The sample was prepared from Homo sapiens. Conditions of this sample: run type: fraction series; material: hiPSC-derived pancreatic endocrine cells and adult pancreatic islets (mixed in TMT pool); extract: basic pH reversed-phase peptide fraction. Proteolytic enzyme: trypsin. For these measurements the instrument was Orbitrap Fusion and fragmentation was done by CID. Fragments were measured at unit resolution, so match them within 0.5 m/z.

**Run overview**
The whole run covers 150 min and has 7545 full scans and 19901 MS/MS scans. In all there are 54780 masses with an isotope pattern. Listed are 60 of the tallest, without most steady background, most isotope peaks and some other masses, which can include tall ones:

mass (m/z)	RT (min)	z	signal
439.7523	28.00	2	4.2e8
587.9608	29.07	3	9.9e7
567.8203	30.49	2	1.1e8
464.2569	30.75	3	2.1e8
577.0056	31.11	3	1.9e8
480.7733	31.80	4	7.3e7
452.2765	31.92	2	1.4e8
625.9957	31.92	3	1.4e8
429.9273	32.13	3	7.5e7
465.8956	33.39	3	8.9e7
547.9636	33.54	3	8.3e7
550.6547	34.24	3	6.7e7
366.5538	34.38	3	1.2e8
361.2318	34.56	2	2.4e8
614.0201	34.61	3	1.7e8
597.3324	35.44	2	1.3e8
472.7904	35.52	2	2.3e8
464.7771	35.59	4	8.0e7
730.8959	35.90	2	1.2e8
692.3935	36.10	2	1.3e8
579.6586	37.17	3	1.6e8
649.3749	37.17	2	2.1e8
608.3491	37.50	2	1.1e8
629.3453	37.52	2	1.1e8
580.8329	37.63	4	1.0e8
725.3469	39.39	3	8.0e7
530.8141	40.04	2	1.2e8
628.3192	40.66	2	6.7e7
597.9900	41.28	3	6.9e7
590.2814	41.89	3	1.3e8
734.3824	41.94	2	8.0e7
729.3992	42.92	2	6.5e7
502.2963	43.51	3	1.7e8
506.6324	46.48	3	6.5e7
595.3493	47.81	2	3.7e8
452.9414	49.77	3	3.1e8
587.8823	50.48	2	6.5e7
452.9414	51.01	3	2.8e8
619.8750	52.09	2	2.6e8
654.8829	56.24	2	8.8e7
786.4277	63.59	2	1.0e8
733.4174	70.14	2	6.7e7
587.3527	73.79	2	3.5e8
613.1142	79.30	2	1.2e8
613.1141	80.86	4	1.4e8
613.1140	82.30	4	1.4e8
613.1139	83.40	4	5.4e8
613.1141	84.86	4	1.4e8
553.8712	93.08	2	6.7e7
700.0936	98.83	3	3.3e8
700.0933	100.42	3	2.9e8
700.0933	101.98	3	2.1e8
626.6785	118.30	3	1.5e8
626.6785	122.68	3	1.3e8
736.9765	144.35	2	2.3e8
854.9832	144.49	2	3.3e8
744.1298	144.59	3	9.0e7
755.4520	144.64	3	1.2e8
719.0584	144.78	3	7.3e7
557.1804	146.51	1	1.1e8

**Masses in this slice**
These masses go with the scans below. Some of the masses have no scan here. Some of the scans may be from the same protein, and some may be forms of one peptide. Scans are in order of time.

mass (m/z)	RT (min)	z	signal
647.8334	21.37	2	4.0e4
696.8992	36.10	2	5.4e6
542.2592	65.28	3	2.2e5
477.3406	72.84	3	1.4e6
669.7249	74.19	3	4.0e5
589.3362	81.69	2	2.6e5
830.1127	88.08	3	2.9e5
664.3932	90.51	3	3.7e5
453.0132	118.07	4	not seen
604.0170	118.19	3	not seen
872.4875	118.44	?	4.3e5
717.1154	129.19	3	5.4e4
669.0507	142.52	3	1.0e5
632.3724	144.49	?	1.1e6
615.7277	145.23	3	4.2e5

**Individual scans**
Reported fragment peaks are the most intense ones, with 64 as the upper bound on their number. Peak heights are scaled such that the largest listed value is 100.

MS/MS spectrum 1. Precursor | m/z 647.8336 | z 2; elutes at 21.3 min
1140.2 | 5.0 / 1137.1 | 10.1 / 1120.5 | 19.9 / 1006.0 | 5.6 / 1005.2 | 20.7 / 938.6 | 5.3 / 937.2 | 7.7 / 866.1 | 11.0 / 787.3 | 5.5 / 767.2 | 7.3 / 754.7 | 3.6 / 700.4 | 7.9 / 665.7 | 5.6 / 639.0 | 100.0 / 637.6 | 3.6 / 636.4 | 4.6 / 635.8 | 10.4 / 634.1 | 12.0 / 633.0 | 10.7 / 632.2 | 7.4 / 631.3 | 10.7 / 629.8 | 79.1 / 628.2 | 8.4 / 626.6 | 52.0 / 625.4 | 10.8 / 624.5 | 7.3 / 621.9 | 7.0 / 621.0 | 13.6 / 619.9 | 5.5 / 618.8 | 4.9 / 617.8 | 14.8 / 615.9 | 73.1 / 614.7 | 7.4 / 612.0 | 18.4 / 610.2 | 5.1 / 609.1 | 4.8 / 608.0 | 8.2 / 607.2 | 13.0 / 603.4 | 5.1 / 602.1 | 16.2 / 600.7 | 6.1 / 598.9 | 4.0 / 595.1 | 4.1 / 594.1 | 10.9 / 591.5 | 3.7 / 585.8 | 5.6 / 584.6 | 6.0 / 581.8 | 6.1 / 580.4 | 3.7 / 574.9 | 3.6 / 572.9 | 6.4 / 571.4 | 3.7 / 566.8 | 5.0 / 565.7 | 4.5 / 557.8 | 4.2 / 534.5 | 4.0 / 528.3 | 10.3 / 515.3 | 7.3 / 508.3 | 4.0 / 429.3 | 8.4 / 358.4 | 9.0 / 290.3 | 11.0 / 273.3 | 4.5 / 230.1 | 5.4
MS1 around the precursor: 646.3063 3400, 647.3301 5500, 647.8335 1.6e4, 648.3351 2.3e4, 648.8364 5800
Proposed sequence: [TMT6plex]-GGALQM[Oxidation]TTDR
ID confidence: 0.75
Also possible: none
Ion assignments: y2+ +DR (290.3); y6+ (767.2); b4+ (528.3); b9+ (1120.5)

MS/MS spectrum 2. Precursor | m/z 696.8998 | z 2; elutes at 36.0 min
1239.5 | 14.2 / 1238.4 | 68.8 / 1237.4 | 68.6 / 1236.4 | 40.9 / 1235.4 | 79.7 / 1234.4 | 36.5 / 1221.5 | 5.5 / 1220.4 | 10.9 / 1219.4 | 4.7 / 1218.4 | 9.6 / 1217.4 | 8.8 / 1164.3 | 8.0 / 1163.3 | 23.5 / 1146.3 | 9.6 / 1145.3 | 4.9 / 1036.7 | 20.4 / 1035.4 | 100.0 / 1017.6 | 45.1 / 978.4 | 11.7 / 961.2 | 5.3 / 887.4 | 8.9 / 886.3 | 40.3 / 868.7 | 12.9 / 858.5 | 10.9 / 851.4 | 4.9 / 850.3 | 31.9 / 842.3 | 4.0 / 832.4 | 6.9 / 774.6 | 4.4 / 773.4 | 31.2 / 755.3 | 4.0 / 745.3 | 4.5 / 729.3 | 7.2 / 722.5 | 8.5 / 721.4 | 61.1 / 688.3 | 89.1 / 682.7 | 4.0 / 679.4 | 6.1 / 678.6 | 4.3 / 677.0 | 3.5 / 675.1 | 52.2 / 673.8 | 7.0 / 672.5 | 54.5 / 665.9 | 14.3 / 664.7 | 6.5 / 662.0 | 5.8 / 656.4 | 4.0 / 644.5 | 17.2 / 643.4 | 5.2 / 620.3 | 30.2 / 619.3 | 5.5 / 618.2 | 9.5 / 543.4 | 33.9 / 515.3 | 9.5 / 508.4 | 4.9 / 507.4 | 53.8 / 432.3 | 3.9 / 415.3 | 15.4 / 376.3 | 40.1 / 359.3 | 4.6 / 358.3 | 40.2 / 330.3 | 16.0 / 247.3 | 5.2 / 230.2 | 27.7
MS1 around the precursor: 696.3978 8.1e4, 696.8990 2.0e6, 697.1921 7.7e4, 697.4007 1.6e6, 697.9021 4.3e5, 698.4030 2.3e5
Proposed sequence: [TMT6plex]-QGQETIMK[TMT6plex]
ID confidence: 0.99
Also possible: none
Ion assignments: y1+ +K[TMT6plex] (376.3); y2+ +M (507.4); y3+ +I (620.3); y4+ +T (721.4); y5+ +E (850.3); b1+ +[TMT6plex]-Q (358.3); b2+ +G (415.3); b3+ +Q (543.4); b4+ +E (672.5); b5+ +T (773.4); b7+ +IM (1017.6); y5-H2O+ (832.4); b5-H2O+ (755.3); a1+ (330.3); a3+ (515.3); a6+ (858.5); prec-H2O++ (688.3); y2+ 13C (508.4); y4+ 13C (722.5); y5+ 13C (851.4)

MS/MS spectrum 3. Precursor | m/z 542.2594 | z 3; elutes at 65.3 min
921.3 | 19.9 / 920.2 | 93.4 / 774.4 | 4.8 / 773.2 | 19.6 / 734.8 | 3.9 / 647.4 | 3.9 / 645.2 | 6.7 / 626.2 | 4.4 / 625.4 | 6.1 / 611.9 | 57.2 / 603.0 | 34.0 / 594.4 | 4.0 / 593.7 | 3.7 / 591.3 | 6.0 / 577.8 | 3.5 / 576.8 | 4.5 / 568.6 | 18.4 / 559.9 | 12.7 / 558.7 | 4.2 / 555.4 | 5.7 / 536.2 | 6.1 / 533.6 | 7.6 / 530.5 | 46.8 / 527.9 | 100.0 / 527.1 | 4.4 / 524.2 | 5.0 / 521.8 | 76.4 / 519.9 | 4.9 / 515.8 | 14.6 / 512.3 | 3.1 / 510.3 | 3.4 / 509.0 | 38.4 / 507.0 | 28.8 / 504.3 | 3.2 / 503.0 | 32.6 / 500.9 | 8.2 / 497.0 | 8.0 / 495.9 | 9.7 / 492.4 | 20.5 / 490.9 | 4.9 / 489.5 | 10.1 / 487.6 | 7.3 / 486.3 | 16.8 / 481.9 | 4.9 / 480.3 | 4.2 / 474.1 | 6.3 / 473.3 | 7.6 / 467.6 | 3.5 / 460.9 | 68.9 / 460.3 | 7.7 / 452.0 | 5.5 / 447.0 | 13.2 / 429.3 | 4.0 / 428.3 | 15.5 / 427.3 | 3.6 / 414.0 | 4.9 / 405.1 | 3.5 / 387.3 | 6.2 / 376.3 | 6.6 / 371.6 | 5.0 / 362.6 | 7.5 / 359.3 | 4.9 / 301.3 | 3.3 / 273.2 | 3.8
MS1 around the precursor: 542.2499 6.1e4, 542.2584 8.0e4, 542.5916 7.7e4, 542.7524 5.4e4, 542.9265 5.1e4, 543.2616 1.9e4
Proposed sequence: not identified

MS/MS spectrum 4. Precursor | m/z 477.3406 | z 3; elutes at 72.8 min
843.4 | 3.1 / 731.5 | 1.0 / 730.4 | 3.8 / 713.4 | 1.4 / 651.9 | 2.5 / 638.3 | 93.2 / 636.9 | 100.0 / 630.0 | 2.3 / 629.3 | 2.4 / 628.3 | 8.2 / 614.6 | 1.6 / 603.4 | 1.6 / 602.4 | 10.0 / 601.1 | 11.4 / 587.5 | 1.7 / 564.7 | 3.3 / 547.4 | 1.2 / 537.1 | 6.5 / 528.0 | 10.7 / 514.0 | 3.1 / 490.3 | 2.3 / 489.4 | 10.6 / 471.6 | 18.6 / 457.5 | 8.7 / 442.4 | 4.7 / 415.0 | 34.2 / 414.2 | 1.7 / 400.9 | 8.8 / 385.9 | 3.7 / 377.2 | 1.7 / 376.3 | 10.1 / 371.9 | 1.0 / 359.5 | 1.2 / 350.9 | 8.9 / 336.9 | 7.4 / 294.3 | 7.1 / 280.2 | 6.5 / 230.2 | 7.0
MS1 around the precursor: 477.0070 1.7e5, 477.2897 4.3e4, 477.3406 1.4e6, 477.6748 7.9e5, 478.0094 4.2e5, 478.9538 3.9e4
Proposed sequence: [TMT6plex]-K[TMT6plex]LAVAIK[TMT6plex]
ID confidence: 0.75
Also possible: [TMT6plex]-ALK[TMT6plex]GLLK[TMT6plex] (0.25)
Ion assignments, assuming the first: y1+ +K[TMT6plex] (376.3); y2+ +I (489.4); y5+ +AVA (730.4); y6+ +L (843.4); b1++ +[TMT6plex]-K[TMT6plex] (294.3); b2++ +L (350.9); b6++ (528.0); y1+ 13C (377.2); y2+ 13C (490.3); y5+ 13C (731.5)

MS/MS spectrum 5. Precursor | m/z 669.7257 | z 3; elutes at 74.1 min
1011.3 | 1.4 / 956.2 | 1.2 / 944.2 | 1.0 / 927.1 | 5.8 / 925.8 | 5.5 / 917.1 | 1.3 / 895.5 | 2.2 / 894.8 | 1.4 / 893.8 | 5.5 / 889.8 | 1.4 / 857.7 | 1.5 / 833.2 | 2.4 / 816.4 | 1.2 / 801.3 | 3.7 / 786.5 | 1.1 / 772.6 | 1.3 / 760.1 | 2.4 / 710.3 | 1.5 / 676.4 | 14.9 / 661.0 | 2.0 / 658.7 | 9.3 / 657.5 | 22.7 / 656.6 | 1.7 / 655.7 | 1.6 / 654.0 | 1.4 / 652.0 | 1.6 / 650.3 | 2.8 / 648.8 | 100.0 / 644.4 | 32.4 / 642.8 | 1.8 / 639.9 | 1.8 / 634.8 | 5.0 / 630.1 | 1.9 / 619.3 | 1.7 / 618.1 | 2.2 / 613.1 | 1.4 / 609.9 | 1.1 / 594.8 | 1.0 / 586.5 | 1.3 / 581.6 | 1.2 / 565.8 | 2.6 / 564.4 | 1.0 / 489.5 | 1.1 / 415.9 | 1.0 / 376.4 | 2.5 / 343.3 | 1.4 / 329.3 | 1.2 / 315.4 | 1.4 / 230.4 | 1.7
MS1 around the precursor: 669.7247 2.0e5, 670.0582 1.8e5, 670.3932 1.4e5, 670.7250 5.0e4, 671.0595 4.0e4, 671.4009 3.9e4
Proposed sequence: [TMT6plex]-IM[Oxidation]VC[Carbamidomethyl]EK[TMT6plex]DPALK[TMT6plex]
ID confidence: 0.90
Also possible: none
Ion assignments: y1+ +K[TMT6plex] (376.4); y4+ +PAL (657.5); y6++ +K[TMT6plex]D (565.8); y10++ (833.2)

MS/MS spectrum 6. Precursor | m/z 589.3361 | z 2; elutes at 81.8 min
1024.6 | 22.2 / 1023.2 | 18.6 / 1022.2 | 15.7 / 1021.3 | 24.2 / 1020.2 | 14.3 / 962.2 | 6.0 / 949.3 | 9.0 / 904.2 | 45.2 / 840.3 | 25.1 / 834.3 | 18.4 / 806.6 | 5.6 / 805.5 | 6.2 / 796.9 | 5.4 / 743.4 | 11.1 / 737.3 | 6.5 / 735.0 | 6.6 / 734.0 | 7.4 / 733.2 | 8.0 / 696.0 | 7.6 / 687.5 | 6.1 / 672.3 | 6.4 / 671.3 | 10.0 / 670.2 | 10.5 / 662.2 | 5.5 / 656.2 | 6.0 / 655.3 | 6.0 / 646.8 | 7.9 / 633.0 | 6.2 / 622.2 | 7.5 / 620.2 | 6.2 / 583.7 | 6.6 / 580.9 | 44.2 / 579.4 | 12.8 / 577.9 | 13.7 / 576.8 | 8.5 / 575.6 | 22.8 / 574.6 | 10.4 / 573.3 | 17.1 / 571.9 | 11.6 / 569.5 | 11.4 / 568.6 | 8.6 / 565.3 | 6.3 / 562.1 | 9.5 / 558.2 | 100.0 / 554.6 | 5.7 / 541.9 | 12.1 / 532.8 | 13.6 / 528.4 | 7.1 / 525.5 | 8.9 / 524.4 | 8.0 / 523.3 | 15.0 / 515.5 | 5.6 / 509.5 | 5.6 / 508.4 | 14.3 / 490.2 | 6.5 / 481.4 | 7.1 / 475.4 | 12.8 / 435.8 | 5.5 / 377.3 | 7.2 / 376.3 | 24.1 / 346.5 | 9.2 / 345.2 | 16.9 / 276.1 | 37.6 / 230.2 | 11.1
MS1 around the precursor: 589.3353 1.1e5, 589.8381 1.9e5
Proposed sequence: no peptide assigned

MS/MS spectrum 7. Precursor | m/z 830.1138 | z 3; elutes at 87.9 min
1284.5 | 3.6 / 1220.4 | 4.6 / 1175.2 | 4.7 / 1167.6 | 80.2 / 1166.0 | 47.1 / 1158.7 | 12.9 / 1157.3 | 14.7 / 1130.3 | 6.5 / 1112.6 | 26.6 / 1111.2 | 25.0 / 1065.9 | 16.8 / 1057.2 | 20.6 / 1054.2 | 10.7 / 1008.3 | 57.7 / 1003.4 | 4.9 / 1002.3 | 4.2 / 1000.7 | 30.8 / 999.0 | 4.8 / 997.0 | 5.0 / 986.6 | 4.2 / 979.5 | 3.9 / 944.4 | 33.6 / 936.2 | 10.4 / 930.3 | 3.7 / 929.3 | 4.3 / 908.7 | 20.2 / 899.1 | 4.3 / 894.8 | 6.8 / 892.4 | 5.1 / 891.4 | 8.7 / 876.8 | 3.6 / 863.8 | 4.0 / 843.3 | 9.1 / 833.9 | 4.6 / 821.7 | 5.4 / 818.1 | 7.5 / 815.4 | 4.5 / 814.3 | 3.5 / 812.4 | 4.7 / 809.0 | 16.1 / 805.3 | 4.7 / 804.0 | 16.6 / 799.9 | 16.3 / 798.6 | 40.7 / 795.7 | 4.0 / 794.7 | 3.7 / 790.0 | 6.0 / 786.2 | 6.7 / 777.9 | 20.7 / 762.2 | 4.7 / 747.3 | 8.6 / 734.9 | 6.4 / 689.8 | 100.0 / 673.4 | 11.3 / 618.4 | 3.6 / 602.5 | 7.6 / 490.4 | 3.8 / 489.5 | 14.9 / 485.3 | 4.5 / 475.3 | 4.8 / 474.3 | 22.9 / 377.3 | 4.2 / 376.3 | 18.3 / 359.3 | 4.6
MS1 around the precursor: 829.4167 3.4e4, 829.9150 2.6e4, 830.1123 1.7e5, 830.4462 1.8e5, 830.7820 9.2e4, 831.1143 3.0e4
Proposed sequence: [TMT6plex]-EDGSGSAYDK[TMT6plex]ESMAIIK[TMT6plex]
ID confidence: 0.99
Also possible: none
Ion assignments: y1+ +K[TMT6plex] (376.3); y2+ +I (489.5); y3+ +I (602.5); y4+ +A (673.4); y6+ +SM (891.4); y8++ +K[TMT6plex]E (689.8); y9++ +D (747.3); y13++ (936.2); y14++ +S (979.5); y15++ +G (1008.3); y16++ +D (1065.9); b2+ +[TMT6plex]-ED (474.3); b4+ +GS (618.4); b10++ (734.9); b12++ +ES (843.3); b13++ +M (908.7); b14++ +A (944.4); b15++ +I (1000.7); b16++ +I (1057.2); b7-H2O+ (815.4); y1+ 13C (377.3); b2+ 13C (475.3); y2+ 13C (490.4); y6+ 13C (892.4)

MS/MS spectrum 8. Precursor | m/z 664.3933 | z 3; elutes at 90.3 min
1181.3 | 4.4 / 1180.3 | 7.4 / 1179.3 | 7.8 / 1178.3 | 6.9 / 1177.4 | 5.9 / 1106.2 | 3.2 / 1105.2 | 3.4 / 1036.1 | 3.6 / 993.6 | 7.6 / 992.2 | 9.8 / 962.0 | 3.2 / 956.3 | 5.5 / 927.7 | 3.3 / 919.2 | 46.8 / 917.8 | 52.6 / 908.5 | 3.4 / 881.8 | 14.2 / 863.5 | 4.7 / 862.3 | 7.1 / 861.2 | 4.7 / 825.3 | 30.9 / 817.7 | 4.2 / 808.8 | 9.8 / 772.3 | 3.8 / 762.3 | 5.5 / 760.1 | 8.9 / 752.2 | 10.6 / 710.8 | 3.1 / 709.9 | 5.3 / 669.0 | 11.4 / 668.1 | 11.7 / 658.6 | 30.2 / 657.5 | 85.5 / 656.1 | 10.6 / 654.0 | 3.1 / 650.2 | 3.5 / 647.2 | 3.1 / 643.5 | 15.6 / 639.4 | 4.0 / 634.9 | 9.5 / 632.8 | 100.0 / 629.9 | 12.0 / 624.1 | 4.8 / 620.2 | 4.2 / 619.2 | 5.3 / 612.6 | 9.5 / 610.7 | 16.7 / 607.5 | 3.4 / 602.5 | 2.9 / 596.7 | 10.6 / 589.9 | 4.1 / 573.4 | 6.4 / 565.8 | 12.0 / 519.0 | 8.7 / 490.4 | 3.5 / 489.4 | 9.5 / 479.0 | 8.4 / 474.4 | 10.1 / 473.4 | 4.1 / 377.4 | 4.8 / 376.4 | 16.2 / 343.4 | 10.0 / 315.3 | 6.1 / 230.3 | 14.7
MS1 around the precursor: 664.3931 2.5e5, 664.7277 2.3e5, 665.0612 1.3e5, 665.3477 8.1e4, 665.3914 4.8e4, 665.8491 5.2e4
Against scan 5, this peptide measures about 16.00 Da lighter. The peaks in common include that scan's y1+, y4+ and y6++. Moved by the same mass, divided by the ion's charge: scan 5's y10++ to 825.3.
Proposed sequence: [TMT6plex]-IMVC[Carbamidomethyl]EK[TMT6plex]DPALK[TMT6plex]
ID confidence: 0.99
Also possible: none
Ion assignments: y1+ +K[TMT6plex] (376.4); y2+ +L (489.4); y4+ +PA (657.5); y6++ +K[TMT6plex]D (565.8); y7++ +E (629.9); y10++ +MVC[Carbamidomethyl] (825.3); b1+ +[TMT6plex]-I (343.4); b2+ +M (474.4); b3+ +V (573.4); b6++ +C[Carbamidomethyl]EK[TMT6plex] (610.7); b7++ +D (668.1); b9++ +PA (752.2); b10++ +L (808.8); a1+ (315.3); y1+ 13C (377.4); y2+ 13C (490.4); y4+ 13C (658.6)

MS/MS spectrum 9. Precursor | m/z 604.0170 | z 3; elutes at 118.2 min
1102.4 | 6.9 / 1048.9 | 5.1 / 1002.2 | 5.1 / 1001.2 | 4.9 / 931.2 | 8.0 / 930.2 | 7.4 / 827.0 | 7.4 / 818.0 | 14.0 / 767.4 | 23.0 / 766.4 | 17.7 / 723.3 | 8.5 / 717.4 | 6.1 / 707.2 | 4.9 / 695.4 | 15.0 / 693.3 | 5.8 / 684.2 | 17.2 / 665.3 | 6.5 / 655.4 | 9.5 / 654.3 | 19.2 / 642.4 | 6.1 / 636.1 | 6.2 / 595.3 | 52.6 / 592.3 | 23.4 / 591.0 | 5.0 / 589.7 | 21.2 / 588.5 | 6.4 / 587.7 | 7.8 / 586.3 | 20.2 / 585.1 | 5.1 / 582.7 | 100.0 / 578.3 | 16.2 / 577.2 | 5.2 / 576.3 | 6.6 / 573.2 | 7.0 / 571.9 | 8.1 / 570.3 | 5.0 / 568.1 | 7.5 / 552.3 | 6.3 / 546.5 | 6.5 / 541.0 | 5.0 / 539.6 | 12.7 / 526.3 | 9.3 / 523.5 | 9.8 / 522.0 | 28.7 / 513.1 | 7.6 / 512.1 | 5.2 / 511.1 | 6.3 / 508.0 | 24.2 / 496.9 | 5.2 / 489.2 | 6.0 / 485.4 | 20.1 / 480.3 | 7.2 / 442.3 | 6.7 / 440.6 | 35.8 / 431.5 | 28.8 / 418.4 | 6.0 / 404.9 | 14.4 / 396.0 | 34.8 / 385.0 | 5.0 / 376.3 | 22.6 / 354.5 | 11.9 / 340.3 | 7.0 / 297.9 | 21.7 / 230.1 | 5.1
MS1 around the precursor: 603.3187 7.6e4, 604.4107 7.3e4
Proposed sequence: [TMT6plex]-IHNLTAYLQTLHR with an M+1 precursor
ID confidence: 0.99
Also possible: none
Ion assignments: y4+ (526.3); y5+ +Q (654.3); y6+ +L (767.4); y11++ (665.3); b2+ +[TMT6plex]-IH (480.3); b3++ +N (297.9); b4++ +L (354.5); b5++ +T (404.9); b6++ +A (440.6); b7++ +Y (522.0); b8++ +L (578.3); b9++ +Q (642.4); b12++ +TLH (818.0); b3-H2O+ (576.3); b5-H2O++ (396.0); b6-H2O++ (431.5); b10-H2O++ (684.2); y5+ 13C (655.4)

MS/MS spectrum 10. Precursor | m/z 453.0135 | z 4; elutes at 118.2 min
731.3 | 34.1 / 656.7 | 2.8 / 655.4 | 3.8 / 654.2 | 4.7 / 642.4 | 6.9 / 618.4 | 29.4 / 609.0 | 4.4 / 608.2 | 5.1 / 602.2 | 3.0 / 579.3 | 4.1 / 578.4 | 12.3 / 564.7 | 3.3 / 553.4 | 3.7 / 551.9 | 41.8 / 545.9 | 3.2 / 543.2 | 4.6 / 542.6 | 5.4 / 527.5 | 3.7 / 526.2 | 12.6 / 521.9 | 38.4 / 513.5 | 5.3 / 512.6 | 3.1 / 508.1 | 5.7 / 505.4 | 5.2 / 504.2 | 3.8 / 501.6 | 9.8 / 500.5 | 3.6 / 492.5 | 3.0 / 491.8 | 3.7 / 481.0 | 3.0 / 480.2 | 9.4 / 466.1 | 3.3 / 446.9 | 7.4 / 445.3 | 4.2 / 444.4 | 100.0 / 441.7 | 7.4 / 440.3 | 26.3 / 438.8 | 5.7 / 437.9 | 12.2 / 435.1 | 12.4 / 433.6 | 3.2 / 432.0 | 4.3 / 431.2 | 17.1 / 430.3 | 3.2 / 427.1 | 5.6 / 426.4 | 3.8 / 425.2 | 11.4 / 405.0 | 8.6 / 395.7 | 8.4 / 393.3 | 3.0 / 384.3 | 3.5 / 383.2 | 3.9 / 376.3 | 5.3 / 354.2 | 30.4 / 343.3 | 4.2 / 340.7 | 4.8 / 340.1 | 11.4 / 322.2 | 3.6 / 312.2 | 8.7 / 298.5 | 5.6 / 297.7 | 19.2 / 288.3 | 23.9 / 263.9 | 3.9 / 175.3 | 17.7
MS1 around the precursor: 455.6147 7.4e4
Proposed sequence: [TMT6plex]-IHNLTAYLQTLHR
ID confidence: 0.99
Also possible: none
Ion assignments: y1+ +R (175.3); y2+ +H (312.2); y3+ +L (425.2); y4+ +T (526.2); y5+ +Q (654.2); y8++ +AYL (501.6); y9++ +T (551.9); y11+++ +NL (444.4); b1+ +[TMT6plex]-I (343.3); b2+ +H (480.2); b3++ +N (297.7); b4++ +L (354.2); b5++ +T (405.0); b6++ +A (440.3); b7++ +Y (521.9); b8++ +L (578.4); b6-H2O++ (431.2)

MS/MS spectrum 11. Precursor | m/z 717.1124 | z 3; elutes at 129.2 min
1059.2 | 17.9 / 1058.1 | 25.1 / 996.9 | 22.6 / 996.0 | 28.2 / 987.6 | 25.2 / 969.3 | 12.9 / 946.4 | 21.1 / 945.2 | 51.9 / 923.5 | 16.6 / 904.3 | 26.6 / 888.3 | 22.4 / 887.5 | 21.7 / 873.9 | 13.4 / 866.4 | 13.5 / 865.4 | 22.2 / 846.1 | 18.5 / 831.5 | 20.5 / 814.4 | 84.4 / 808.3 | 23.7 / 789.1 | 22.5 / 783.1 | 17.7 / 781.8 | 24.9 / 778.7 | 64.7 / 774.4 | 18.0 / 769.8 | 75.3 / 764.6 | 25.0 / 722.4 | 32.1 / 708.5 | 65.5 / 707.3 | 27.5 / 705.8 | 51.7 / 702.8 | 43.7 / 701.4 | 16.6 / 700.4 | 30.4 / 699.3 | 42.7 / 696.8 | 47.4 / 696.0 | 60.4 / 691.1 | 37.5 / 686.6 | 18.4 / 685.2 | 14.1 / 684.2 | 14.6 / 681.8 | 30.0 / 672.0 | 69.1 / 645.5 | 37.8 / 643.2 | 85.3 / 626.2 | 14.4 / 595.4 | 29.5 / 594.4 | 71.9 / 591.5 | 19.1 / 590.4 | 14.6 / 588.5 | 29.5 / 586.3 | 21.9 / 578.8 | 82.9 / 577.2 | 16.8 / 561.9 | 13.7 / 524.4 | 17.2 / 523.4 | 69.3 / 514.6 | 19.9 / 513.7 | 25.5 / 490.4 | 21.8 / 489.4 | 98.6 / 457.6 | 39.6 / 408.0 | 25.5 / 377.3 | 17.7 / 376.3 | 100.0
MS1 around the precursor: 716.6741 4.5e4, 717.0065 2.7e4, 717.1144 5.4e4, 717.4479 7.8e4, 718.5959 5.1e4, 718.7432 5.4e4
Proposed sequence: [TMT6plex]-K[TMT6plex]QVVLEEGTIAFK[TMT6plex]
ID confidence: 0.99
Also possible: none
Ion assignments: y1+ +K[TMT6plex] (376.3); y2+ +F (523.4); y3+ +A (594.4); y4+ +I (707.3); y6+ +GT (865.4); b3++ +[TMT6plex]-K[TMT6plex]QV (408.0); b4++ +V (457.6); b6++ +LE (578.8); b7++ +E (643.2); b9++ +GT (722.4); b10++ +I (778.7); b12++ +AF (887.5); b11++ or b3+ (814.4); y1+ 13C (377.3); y2+ 13C (524.4); y3+ 13C (595.4); y6+ 13C (866.4)

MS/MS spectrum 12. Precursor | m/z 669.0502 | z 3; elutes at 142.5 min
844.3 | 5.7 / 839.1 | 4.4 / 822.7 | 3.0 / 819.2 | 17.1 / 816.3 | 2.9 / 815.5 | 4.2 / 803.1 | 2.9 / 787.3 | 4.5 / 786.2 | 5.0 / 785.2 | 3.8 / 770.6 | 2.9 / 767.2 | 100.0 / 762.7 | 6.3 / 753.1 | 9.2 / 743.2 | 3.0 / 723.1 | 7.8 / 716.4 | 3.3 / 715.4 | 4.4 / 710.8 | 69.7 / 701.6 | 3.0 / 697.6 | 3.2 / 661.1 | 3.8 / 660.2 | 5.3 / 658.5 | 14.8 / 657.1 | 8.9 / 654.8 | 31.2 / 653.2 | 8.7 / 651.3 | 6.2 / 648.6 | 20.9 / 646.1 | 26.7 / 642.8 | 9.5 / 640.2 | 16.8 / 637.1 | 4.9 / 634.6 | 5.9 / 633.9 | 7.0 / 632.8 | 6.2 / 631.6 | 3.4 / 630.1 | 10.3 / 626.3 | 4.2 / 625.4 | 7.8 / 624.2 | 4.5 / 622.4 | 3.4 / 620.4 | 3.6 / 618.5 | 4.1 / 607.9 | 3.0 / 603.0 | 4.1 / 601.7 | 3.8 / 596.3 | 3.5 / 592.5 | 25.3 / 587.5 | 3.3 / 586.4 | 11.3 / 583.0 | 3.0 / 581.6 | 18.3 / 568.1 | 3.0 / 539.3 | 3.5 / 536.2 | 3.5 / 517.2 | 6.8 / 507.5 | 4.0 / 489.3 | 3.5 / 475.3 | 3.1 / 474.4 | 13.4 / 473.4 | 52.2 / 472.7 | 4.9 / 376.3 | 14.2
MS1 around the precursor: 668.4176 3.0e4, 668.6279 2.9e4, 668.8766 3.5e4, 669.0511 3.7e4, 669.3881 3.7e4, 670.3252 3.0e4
Proposed sequence: [TMT6plex]-RGDIFTLEEELPK[TMT6plex]
ID confidence: 0.90
Also possible: none
Ion assignments: y1+ +K[TMT6plex] (376.3); y2+ +P (473.4); y3+ +L (586.4); b8++ (581.6); b9++ +E (646.1); b10++ +E (710.8); b11++ +L (767.2); y2+ 13C (474.4); y3+ 13C (587.5)

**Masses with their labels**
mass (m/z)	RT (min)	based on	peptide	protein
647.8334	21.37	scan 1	[TMT6plex]-GGALQM[Oxidation]TTDR (uncertain)	KDM4B, if the peptide is right
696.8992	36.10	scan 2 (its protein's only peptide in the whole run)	[TMT6plex]-QGQETIMK[TMT6plex]	SIAE (rests on one peptide)
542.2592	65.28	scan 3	no label	-
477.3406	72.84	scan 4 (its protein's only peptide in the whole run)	[TMT6plex]-K[TMT6plex]LAVAIK[TMT6plex] (uncertain)	IRAK4, if the peptide is right (rests on one peptide)
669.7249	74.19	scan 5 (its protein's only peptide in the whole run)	[TMT6plex]-IM[Oxidation]VC[Carbamidomethyl]EK[TMT6plex]DPALK[TMT6plex]	CNTFR (rests on one peptide)
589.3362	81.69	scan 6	no label	-
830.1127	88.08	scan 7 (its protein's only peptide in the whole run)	[TMT6plex]-EDGSGSAYDK[TMT6plex]ESMAIIK[TMT6plex]	RRAGC (rests on one peptide)
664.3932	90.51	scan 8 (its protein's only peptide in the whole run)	[TMT6plex]-IMVC[Carbamidomethyl]EK[TMT6plex]DPALK[TMT6plex]	CNTFR (rests on one peptide)
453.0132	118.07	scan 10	[TMT6plex]-IHNLTAYLQTLHR	VPS11
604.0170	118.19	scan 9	[TMT6plex]-IHNLTAYLQTLHR with an M+1 precursor	VPS11
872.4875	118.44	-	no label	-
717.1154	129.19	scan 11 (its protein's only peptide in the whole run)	[TMT6plex]-K[TMT6plex]QVVLEEGTIAFK[TMT6plex]	CD36 (rests on one peptide)
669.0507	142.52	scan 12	[TMT6plex]-RGDIFTLEEELPK[TMT6plex]	KDM4B
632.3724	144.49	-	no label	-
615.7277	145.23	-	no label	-